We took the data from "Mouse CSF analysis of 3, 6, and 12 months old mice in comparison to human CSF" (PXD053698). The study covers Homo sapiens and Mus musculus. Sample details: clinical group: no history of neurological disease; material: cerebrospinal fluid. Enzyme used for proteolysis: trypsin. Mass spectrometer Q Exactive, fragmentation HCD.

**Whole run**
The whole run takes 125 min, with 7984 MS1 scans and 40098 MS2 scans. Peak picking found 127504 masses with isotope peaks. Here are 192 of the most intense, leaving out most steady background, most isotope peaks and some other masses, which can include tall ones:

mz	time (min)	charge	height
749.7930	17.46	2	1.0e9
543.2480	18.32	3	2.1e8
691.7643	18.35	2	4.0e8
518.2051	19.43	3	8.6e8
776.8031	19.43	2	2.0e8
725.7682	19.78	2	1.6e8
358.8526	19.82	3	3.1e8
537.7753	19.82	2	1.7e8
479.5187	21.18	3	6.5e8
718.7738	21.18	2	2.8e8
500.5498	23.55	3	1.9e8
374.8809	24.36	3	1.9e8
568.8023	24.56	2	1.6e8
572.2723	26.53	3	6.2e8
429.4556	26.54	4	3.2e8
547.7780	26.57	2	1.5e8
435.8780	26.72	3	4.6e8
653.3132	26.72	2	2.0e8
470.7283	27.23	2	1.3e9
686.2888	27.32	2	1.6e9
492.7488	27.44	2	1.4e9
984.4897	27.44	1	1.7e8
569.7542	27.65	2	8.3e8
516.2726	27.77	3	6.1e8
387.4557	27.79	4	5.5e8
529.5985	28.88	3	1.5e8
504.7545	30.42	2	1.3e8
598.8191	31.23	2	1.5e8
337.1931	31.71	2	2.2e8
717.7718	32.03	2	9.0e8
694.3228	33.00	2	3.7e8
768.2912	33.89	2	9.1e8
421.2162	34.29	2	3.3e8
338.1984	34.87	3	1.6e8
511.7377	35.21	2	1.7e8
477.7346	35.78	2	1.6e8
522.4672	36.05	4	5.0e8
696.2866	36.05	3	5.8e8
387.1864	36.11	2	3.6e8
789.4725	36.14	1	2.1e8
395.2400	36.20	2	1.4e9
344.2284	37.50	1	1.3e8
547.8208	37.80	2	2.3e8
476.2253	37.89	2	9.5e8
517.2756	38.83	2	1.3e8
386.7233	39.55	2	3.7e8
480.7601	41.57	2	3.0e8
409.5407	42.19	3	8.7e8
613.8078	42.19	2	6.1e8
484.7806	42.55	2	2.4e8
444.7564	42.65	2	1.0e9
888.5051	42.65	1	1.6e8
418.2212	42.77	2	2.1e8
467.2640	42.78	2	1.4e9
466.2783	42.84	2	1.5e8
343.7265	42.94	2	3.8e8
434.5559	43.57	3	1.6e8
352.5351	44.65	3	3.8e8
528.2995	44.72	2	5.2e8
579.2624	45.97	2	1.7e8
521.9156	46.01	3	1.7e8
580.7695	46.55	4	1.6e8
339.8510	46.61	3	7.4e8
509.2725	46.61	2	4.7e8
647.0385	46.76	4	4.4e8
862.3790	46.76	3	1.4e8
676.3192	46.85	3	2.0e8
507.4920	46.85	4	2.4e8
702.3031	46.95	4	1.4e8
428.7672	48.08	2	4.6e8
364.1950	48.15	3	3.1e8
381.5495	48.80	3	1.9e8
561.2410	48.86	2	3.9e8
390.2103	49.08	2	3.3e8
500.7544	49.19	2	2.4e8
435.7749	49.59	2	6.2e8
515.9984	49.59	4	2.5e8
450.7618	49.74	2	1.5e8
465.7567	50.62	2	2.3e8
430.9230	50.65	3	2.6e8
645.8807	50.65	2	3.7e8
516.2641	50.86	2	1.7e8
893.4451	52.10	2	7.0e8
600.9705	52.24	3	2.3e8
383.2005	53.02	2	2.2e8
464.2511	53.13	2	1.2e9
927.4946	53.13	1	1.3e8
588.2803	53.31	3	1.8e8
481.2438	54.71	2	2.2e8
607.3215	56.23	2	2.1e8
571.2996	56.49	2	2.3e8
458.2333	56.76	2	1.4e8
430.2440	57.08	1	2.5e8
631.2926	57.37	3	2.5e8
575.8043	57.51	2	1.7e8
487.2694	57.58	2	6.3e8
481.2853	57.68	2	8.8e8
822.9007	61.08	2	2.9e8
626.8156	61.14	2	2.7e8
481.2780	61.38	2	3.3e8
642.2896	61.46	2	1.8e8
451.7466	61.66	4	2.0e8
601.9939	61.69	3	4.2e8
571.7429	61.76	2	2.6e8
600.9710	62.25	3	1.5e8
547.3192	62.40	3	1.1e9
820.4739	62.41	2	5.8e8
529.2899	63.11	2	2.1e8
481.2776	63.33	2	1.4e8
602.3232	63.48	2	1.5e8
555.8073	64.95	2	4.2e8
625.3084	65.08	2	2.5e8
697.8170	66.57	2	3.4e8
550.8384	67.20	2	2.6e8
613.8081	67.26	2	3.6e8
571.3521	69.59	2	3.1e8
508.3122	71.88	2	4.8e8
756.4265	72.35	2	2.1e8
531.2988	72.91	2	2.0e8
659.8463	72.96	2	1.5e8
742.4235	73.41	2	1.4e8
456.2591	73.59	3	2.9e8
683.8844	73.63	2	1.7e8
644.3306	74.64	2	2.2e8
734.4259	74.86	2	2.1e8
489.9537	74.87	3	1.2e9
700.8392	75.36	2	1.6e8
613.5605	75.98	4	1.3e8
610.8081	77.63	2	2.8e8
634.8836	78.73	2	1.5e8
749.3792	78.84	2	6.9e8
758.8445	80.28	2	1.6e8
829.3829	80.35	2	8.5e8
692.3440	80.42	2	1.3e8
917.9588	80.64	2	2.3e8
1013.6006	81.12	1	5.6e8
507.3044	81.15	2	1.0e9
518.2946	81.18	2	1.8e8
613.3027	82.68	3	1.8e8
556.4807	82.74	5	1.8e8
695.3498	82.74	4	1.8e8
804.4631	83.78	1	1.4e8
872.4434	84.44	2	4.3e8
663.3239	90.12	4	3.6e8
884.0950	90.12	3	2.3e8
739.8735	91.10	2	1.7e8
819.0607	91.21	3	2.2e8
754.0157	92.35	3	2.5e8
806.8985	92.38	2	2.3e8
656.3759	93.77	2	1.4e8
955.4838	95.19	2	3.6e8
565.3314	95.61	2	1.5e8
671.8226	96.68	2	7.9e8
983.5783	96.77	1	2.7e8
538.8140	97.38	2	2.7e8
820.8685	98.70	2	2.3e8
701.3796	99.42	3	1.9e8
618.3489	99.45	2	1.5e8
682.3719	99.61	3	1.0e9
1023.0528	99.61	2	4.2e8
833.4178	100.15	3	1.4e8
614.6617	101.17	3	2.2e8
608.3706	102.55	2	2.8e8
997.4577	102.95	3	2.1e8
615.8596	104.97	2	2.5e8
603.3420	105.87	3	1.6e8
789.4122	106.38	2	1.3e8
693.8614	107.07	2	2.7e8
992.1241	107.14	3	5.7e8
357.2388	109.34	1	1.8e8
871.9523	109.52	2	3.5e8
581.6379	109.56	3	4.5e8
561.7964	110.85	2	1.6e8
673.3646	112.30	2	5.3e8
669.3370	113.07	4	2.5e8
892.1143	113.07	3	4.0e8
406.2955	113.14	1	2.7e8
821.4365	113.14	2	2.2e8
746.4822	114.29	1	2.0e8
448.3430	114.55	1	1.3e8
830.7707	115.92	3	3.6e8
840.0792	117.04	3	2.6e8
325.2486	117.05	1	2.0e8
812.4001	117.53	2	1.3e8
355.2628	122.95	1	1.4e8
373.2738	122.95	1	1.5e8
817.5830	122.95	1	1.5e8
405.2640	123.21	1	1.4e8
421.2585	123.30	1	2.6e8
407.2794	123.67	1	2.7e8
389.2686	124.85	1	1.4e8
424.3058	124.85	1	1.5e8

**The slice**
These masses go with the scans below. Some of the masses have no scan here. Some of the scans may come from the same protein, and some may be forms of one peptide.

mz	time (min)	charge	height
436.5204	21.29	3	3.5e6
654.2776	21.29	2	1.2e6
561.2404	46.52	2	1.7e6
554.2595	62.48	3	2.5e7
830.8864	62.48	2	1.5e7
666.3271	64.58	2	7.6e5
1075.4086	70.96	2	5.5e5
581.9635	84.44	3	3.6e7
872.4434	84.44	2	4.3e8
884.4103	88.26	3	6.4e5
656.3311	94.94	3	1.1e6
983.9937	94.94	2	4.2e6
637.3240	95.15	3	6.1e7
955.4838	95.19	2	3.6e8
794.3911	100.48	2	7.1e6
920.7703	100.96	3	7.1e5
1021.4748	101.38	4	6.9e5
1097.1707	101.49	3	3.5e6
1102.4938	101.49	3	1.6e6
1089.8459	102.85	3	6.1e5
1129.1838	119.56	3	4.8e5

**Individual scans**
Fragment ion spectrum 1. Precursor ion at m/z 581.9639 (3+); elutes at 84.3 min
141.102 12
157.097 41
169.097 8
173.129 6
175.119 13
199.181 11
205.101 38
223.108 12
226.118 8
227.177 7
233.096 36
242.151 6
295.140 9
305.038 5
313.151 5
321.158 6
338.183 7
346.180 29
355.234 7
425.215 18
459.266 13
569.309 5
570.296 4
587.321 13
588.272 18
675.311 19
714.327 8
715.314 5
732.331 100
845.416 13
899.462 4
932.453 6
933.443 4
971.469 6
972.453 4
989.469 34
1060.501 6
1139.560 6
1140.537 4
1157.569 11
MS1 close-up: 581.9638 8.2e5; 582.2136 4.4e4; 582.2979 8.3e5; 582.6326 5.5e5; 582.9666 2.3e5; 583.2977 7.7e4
Interpretation: TMLLQPAGSLGSYSYR (almost certain, 99%)
Protein: Prostaglandin-H2 D-isomerase (PTGDS, P41222)
Fragment annotation: 175.119 [y1]; 338.183 [y2]; 425.215 [y3]; 588.272 [y4]; 675.311 [y5]; 732.331 [y6]; 845.416 [y7]; 932.453 [y8]; 989.469 [y9]; 1060.501 [y10]; 1157.569 [y11]; 233.096 [b2]; 346.180 [b3]; 459.266 [b4]; 587.321 [b5]; 899.462 [b9]; 321.158 [y2-NH3]; 714.327 [y6-H2O]; 715.314 [y6-NH3]; 971.469 [y9-H2O]; 972.453 [y9-NH3]; 1140.537 [y11-NH3]; 569.309 [b5-H2O]; 570.296 [b5-NH3]; 205.101 [a2]; 141.102 [internal PA-CO]; 169.097 [internal PA]; 199.181 [internal LL-CO]; 226.118 [internal QP]; 227.177 [internal LL]; 242.151 [internal LQ]; 313.151 [internal PAGS]; 355.234 [internal LLQ]

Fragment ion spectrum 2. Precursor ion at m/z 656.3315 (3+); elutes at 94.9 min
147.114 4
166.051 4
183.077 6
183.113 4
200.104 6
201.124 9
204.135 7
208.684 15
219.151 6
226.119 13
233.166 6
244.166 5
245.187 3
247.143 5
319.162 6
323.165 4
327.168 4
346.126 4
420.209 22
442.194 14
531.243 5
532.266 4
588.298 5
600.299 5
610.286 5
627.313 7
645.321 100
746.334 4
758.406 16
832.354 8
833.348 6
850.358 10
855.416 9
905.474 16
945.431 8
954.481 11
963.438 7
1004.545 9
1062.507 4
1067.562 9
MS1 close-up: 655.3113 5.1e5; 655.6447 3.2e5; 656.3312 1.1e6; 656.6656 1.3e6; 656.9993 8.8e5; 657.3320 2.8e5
Interpretation: AQGFTEDTIVFLPQTD(cam)K (about even, 45%); else AQGFTEDTIVFLPQTDK(cam) (less likely, 30%); else another sequence or form (less likely, 25%)
Protein: Prostaglandin-H2 D-isomerase (PTGDS, P41222), if the peptide is right
Fragment annotation under the best match: 147.114 [y1]; 319.162 [y2]; 420.209 [y3]; 645.321 [y5]; 323.165 [y5++]; 758.406 [y6]; 905.474 [y7]; 1004.545 [y8]; 200.104 [b2]; 850.358 [b8]; 963.438 [b9]; 1062.507 [b10]; 531.243 [y4-NH3]; 627.313 [y5-H2O]; 183.077 [b2-NH3]; 832.354 [b8-H2O]; 945.431 [b9-H2O]; 219.151 [internal VF-CO]; 226.119 [internal PQ]; 247.143 [internal VF]; 327.168 [internal PQT]; 346.126 [internal TED]

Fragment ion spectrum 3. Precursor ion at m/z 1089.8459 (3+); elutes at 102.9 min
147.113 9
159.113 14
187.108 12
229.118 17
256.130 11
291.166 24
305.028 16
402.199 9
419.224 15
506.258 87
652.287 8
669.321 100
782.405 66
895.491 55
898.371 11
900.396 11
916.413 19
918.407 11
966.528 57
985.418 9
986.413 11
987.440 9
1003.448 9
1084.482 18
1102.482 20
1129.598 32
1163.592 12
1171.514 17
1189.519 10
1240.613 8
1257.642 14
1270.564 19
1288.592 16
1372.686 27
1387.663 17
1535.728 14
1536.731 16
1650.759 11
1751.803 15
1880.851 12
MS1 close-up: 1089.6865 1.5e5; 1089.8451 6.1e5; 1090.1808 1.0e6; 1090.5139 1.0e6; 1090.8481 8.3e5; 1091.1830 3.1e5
Interpretation: SPHWGSTYSVSVVETDYDQYALLYSQGSK (almost certain, 99%)
Protein: Prostaglandin-H2 D-isomerase (PTGDS, P41222)
Fragment annotation: 147.113 [y1]; 291.166 [y3]; 419.224 [y4]; 506.258 [y5]; 669.321 [y6]; 782.405 [y7]; 895.491 [y8]; 966.528 [y9]; 1129.598 [y10]; 1257.642 [y11]; 1372.686 [y12]; 1535.728 [y13]; 1650.759 [y14]; 1751.803 [y15]; 1880.851 [y16]; 652.287 [b6]; 1102.482 [b10]; 1189.519 [b11]; 1288.592 [b12]; 1387.663 [b13]; 402.199 [y4-NH3]; 1240.613 [y11-NH3]; 898.371 [b8-H2O]; 985.418 [b9-H2O]; 1084.482 [b10-H2O]; 1171.514 [b11-H2O]; 1270.564 [b12-H2O]; 159.113 [internal SV-CO]; 187.108 [internal SV]; 229.118 [internal VE]; 986.413 [b9-H2O M+1]; 1536.731 [y13 M+1]

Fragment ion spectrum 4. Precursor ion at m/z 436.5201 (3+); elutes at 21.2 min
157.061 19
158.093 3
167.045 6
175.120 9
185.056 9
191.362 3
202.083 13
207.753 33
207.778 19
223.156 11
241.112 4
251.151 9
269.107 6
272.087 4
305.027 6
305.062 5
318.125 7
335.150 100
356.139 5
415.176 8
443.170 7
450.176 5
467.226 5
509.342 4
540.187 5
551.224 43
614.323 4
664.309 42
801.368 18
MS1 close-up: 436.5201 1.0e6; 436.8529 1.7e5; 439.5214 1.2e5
Interpretation: SNSSMHITDC(cam)R (almost certain, 99%)
Protein: Ribonuclease pancreatic (RNASE1, P07998)
Fragment annotation: 175.120 [y1]; 335.150 [y2]; 450.176 [y3]; 551.224 [y4]; 664.309 [y5]; 801.368 [y6]; 202.083 [b2]; 158.093 [y1-NH3]; 318.125 [y2-NH3]; 185.056 [b2-NH3]; 272.087 [b3-NH3]; 223.156 [internal HI-CO]; 241.112 [internal MH-CO]; 251.151 [internal HI]; 269.107 [internal MH]; 356.139 [internal SMH]; 443.170 [internal SSMH]; 467.226 [internal HITD]

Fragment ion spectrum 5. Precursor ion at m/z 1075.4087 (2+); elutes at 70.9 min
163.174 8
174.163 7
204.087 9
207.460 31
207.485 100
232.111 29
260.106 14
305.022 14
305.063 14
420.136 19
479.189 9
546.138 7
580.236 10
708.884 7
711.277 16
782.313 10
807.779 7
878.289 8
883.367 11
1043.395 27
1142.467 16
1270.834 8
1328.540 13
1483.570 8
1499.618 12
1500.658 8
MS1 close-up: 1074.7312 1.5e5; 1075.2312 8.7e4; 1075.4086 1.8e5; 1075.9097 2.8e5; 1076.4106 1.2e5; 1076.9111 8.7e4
Interpretation: C(cam)VC(cam)AC(cam)GNWVC(cam)TAMTC(cam)DGK (almost certain, 99%)
Protein: Follistatin-related protein 1 (FSTL1, Q12841)
Fragment annotation: 479.189 [y4]; 580.236 [y5]; 711.277 [y6]; 782.313 [y7]; 883.367 [y8]; 1043.395 [y9]; 1142.467 [y10]; 1328.540 [y11]; 1499.618 [y13]; 260.106 [b2]; 420.136 [b3]; 232.111 [a2]

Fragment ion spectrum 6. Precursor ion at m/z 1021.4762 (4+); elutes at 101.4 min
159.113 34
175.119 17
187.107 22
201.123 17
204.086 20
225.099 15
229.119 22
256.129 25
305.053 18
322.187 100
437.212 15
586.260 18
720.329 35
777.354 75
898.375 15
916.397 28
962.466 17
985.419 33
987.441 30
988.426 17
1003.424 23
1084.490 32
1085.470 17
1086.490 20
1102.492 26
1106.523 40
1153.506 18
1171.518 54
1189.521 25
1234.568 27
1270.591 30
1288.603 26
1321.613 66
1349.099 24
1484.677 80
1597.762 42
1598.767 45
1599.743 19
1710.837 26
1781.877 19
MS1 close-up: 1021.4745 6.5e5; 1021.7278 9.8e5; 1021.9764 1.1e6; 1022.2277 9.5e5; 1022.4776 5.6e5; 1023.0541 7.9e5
Relative to scan 3, the neutral mass is about 815.36 Da heavier. The peaks in common include scan 3's b10, b11 and b12. Shifted by that mass: that scan's y1 to 962.466 (y8 here), y3 to 1106.523 (y10 here), y4 to 1234.568 (y11 here), y5 to 1321.613 (y12 here), y6 to 1484.677 (y13 here).
Interpretation: SPHWGSTYSVSVVETDYDQYALLYSQGSK(cam)GPGEDFR (highly likely, 90%)
Protein: Prostaglandin-H2 D-isomerase (PTGDS, P41222)
Fragment annotation: 175.119 [y1]; 322.187 [y2]; 437.212 [y3]; 720.329 [y6]; 777.354 [y7]; 962.466 [y8]; 1106.523 [y10]; 1234.568 [y11]; 1321.613 [y12]; 1484.677 [y13]; 1597.762 [y14]; 1710.837 [y15]; 1781.877 [y16]; 916.397 [b8]; 1003.424 [b9]; 1102.492 [b10]; 1189.521 [b11]; 1288.603 [b12]; 898.375 [b8-H2O]; 985.419 [b9-H2O]; 1084.490 [b10-H2O]; 1171.518 [b11-H2O]; 586.260 [b11-H2O++]; 1270.591 [b12-H2O]; 1599.743 [b15-H2O]; 159.113 [internal SV-CO]; 187.107 [internal SV]; 201.123 [internal VE-CO]; 229.119 [internal VE]; 1598.767 [y14 M+1]

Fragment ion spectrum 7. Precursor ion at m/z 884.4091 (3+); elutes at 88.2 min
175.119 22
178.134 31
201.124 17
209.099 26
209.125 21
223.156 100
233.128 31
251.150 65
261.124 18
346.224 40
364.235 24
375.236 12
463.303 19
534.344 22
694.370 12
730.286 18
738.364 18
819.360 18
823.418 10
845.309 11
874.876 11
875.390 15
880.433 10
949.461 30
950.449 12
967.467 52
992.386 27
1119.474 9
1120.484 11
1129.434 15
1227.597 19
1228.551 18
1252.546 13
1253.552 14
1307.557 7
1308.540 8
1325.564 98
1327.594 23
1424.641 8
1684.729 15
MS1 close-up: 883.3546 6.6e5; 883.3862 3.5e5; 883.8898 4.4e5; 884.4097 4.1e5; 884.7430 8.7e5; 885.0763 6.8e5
Interpretation: HIIVAC(cam)EGSPYVPVHFDASVEDST with a sodium ion in place of a proton (+21.982 Da) (unlocalised) (highly likely, 90%)
Protein: Ribonuclease pancreatic (RNASE1, P07998)
Fragment annotation: 730.286 [y7]; 845.309 [y8]; 992.386 [y9]; 1129.434 [y10]; 1325.564 [y12]; 1424.641 [y13]; 1684.729 [y15]; 251.150 [b2]; 364.235 [b3]; 463.303 [b4]; 534.344 [b5]; 694.370 [b6]; 823.418 [b7]; 880.433 [b8]; 967.467 [b9]; 1227.597 [b11]; 1307.557 [y12-H2O]; 346.224 [b3-H2O]; 949.461 [b9-H2O]; 223.156 [a2]; 233.128 [internal PY-CO]; 261.124 [internal PY]

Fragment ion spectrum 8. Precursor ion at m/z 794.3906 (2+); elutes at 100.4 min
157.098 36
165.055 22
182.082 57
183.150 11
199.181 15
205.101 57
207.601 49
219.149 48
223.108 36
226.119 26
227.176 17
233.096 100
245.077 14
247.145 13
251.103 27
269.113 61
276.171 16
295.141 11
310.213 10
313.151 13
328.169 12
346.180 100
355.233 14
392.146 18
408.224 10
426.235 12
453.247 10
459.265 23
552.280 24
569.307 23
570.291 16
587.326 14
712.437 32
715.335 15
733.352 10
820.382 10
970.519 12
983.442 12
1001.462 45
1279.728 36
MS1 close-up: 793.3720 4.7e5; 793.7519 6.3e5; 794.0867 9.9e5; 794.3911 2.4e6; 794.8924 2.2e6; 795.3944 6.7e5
Against scan 1, this peptide measures about 156.10 Da lighter. Recurring here: that scan's b2, b3, b4 and b5. Moved by the same mass: that scan's y2 to 182.082 (y1 here), y3 to 269.113 (y2 here), y11 to 1001.462 (y10 here).
Interpretation: TMLLQPAGSLGSYSY (highly likely, 90%)
Protein: Prostaglandin-H2 D-isomerase (PTGDS, P41222)
Fragment annotation: 182.082 [y1]; 269.113 [y2]; 1001.462 [y10]; 233.096 [b2]; 346.180 [b3]; 459.265 [b4]; 587.326 [b5]; 251.103 [y2-H2O]; 983.442 [y10-H2O]; 328.169 [b3-H2O]; 569.307 [b5-H2O]; 570.291 [b5-NH3]; 205.101 [a2]; 199.181 [internal LL-CO]; 226.119 [internal QP]; 227.176 [internal LL]; 313.151 [internal PAGS]; 355.233 [internal LLQ]; 426.235 [internal PAGSL]

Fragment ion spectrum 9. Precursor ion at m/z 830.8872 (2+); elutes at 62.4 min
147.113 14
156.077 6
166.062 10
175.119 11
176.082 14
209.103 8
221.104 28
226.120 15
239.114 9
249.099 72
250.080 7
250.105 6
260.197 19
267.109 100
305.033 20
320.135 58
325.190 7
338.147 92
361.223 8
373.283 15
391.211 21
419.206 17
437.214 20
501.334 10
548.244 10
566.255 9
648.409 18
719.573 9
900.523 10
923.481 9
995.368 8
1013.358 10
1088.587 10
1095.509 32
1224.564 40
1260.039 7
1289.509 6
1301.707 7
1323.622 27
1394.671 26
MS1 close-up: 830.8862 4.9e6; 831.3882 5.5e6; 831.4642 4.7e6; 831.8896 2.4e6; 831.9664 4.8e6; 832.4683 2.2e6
Interpretation: EHAVEGDC(cam)DFQLLK (almost certain, 99%)
Protein: Alpha-2-HS-glycoprotein (AHSG, P02765)
Fragment annotation: 147.113 [y1]; 260.197 [y2]; 373.283 [y3]; 501.334 [y4]; 648.409 [y5]; 923.481 [y7]; 1095.509 [y9]; 1224.564 [y10]; 1323.622 [y11]; 1394.671 [y12]; 267.109 [b2]; 338.147 [b3]; 437.214 [b4]; 566.255 [b5]; 1013.358 [b9]; 249.099 [b2-H2O]; 320.135 [b3-H2O]; 419.206 [b4-H2O]; 548.244 [b5-H2O]; 995.368 [b9-H2O]; 239.114 [a2]; 209.103 [internal HA]

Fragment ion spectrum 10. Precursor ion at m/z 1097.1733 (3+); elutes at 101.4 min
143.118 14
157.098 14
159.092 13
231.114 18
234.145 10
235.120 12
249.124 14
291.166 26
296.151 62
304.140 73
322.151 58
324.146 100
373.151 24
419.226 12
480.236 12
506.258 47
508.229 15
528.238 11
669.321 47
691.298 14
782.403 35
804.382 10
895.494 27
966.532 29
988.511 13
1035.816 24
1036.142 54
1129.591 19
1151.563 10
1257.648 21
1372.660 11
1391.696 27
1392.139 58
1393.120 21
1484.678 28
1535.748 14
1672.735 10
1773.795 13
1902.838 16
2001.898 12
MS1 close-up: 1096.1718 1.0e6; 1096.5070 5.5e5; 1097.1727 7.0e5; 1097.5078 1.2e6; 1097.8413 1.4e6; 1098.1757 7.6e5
Interpretation: unknown

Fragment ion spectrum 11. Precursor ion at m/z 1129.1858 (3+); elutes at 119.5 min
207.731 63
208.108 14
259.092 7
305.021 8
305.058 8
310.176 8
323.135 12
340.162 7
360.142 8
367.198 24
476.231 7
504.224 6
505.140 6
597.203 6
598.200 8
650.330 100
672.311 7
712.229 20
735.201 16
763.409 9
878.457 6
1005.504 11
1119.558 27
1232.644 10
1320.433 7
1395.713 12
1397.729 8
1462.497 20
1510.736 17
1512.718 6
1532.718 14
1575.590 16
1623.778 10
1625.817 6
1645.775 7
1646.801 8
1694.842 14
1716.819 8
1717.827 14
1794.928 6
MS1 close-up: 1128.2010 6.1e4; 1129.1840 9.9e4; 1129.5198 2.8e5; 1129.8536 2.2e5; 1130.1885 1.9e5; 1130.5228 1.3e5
Interpretation: QPNC(cam)DDPETEEAALVAIDYINQNLPWGYK with a sodium ion in place of a proton (+21.982 Da) (unlocalised) (about even, 40%); else another sequence or form (about even, 60%)
Protein: Alpha-2-HS-glycoprotein (AHSG, P02765), if the peptide is right
Fragment annotation: 310.176 [y2]; 367.198 [y3]; 650.330 [y5]; 763.409 [y6]; 1119.558 [y9]; 1232.644 [y10]; 1395.713 [y11]; 1532.718 [y12]; 1716.819 [y14]; 340.162 [b3]; 208.108 [b2-H2O]; 323.135 [b3-NH3]; 597.203 [b5-H2O]; 598.200 [b5-NH3]; 712.229 [b6-H2O]; 259.092 [internal EE]; 360.142 [internal ETE]; 504.224 [internal PWGY]; 1717.827 [y14 M+1]

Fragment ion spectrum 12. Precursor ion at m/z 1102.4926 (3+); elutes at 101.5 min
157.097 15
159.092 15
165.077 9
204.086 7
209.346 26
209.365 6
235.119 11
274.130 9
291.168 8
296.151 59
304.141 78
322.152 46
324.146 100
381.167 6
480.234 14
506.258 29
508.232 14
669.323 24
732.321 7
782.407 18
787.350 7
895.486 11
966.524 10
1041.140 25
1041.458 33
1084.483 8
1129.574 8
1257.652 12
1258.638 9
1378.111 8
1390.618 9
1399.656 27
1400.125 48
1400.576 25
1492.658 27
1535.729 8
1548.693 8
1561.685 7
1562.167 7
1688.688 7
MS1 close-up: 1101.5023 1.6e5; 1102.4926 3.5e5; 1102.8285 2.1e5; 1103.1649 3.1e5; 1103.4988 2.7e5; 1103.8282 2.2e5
Interpretation: SPHWGSTYSVSVVETDYDQYALLYSQGSK plus a calcium ion in place of two protons (+37.947 Da), site not determined (about even, 40%); else another sequence or form (about even, 60%)
Protein: Prostaglandin-H2 D-isomerase (PTGDS, P41222), if the peptide is right
Fragment annotation: 291.168 [y3]; 506.258 [y5]; 669.323 [y6]; 782.407 [y7]; 895.486 [y8]; 966.524 [y9]; 1129.574 [y10]; 1257.652 [y11]; 1535.729 [y13]; 1688.688 [y14]; 1492.658 [y26++]; 322.152 [b3]; 508.232 [b4]; 1390.618 [y25-H2O++]; 304.141 [b3-H2O]; 274.130 [b5-H2O++]; 1084.483 [b10-H2O]; 157.097 [a2]; 480.234 [a4]; 235.119 [internal PH]; 296.151 [internal HW-CO]; 324.146 [internal HW]; 381.167 [internal HWG]; 159.092 [immonium W]

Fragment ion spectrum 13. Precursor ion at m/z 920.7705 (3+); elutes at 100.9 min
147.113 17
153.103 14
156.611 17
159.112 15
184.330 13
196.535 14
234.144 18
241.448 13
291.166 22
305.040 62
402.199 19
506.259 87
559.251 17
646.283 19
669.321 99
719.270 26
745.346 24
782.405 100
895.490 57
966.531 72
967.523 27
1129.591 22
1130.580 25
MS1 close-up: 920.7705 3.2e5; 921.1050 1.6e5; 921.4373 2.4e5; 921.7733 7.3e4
Relative to scan 3, this peptide measures about 507.23 Da lighter. The peaks in common include that scan's y1, y3, y5, y6, y7, y8, y9 and y10.
Interpretation: GSTYSVSVVETDYDQYALLYSQGSK (highly likely, 90%)
Protein: Prostaglandin-H2 D-isomerase (PTGDS, P41222)
Fragment annotation: 147.113 [y1]; 234.144 [y2]; 291.166 [y3]; 506.259 [y5]; 669.321 [y6]; 782.405 [y7]; 895.490 [y8]; 966.531 [y9]; 1129.591 [y10]; 402.199 [y4-NH3]

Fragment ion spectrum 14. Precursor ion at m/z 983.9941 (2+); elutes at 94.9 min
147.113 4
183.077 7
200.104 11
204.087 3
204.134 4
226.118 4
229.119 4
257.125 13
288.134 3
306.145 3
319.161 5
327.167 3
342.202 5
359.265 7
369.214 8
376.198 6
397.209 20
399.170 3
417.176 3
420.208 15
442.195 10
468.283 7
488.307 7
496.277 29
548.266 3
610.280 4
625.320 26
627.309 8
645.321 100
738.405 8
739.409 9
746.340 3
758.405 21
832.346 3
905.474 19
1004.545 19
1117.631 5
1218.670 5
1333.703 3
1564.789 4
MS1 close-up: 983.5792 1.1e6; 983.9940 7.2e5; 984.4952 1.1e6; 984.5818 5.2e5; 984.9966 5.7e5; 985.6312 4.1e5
Interpretation: AQGFTEDTIVFLPQTD(cam)K (about even, 55%); else AQGFTEDTIVFLPQTDK(cam) (less likely, 15%); else another sequence or form (less likely, 30%)
Protein: Prostaglandin-H2 D-isomerase (PTGDS, P41222), if the peptide is right
Fragment annotation under the best match: 147.113 [y1]; 319.161 [y2]; 420.208 [y3]; 548.266 [y4]; 645.321 [y5]; 758.405 [y6]; 905.474 [y7]; 1004.545 [y8]; 1117.631 [y9]; 1218.670 [y10]; 1333.703 [y11]; 200.104 [b2]; 257.125 [b3]; 627.309 [y5-H2O]; 183.077 [b2-NH3]; 832.346 [b8-H2O]; 226.118 [internal PQ]; 288.134 [internal GFT-H2O]; 306.145 [internal GFT]; 327.167 [internal PQT]

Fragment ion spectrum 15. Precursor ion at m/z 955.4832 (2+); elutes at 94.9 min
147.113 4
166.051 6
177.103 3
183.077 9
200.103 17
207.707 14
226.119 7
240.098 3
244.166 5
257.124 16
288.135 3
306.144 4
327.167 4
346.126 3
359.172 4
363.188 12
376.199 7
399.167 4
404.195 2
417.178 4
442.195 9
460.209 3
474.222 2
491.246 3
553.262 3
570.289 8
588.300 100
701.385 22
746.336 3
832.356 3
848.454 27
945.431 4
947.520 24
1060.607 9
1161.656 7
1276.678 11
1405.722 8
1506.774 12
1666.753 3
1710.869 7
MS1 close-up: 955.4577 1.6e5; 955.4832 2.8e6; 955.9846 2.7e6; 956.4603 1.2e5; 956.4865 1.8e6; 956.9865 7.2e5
Interpretation: AQGFTEDTIVFLPQTDK (almost certain, 99%)
Protein: Prostaglandin-H2 D-isomerase (PTGDS, P41222)
Fragment annotation: 147.113 [y1]; 363.188 [y3]; 491.246 [y4]; 588.300 [y5]; 701.385 [y6]; 848.454 [y7]; 947.520 [y8]; 1060.607 [y9]; 1161.656 [y10]; 1276.678 [y11]; 1405.722 [y12]; 1506.774 [y13]; 1710.869 [y15]; 200.103 [b2]; 257.124 [b3]; 404.195 [b4]; 474.222 [y4-NH3]; 570.289 [y5-H2O]; 183.077 [b2-NH3]; 240.098 [b3-NH3]; 832.356 [b8-H2O]; 945.431 [b9-H2O]; 376.199 [a4]; 226.119 [internal PQ]; 288.135 [internal GFT-H2O]; 306.144 [internal GFT]; 327.167 [internal PQT]; 346.126 [internal TED]; 442.195 [internal PQTD]

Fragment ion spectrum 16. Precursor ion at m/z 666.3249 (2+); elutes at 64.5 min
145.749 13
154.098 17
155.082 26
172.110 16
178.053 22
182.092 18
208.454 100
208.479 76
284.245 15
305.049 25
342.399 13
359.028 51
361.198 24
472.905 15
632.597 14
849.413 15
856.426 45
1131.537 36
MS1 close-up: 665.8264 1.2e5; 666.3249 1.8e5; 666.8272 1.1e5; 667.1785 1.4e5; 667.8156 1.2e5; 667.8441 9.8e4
Interpretation: GTGPYPPSVDWR (about even, 60%); else another sequence or form (about even, 40%)
Protein: Pro-cathepsin H (CTSH, P09668), if the peptide is right
Fragment annotation: 361.198 [y2]; 856.426 [b9]

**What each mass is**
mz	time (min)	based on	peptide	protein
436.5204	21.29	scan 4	SNSSMHITDC(cam)R	RNASE1
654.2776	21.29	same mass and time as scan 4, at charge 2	SNSSMHITDC(cam)R	RNASE1
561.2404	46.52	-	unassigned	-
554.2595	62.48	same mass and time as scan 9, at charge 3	EHAVEGDC(cam)DFQLLK	AHSG
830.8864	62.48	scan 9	EHAVEGDC(cam)DFQLLK	AHSG
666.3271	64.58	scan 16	GTGPYPPSVDWR (uncertain)	CTSH, if the peptide is right
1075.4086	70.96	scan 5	C(cam)VC(cam)AC(cam)GNWVC(cam)TAMTC(cam)DGK	FSTL1
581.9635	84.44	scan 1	TMLLQPAGSLGSYSYR	PTGDS
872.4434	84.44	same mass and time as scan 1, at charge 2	TMLLQPAGSLGSYSYR	PTGDS
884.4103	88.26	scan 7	HIIVAC(cam)EGSPYVPVHFDASVEDST plus a sodium ion in place of a proton (+21.982 Da), site not determined	RNASE1
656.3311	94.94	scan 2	AQGFTEDTIVFLPQTD(cam)K (only a guess)	PTGDS, if the peptide is right
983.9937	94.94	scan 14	AQGFTEDTIVFLPQTD(cam)K (uncertain)	PTGDS, if the peptide is right
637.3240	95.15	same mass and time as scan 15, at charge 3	AQGFTEDTIVFLPQTDK	PTGDS
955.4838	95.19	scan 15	AQGFTEDTIVFLPQTDK	PTGDS
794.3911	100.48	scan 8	TMLLQPAGSLGSYSY	PTGDS
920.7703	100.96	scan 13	GSTYSVSVVETDYDQYALLYSQGSK	PTGDS
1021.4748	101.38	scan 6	SPHWGSTYSVSVVETDYDQYALLYSQGSK(cam)GPGEDFR	PTGDS
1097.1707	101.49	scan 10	unassigned	-
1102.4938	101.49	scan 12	SPHWGSTYSVSVVETDYDQYALLYSQGSK + a calcium ion in place of two protons (+37.947 Da) (site open) (only a guess)	PTGDS, if the peptide is right
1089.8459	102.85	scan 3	SPHWGSTYSVSVVETDYDQYALLYSQGSK	PTGDS
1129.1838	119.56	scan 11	QPNC(cam)DDPETEEAALVAIDYINQNLPWGYK with a sodium ion in place of a proton (+21.982 Da) (unlocalised) (only a guess)	AHSG, if the peptide is right

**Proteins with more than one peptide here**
- Scans 1, 3, 6, 8, 13 and 15: 6 peptides of Prostaglandin-H2 D-isomerase (PTGDS, P41222). These scans cover residues 93-144 and 169-185 of its 190 residues. Scans 2, 12 and 14 may belong here too.
- Scans 4 and 7: 2 peptides of Ribonuclease pancreatic (RNASE1, P07998). These scans cover residues 103-113 and 133-156 of its 156 residues.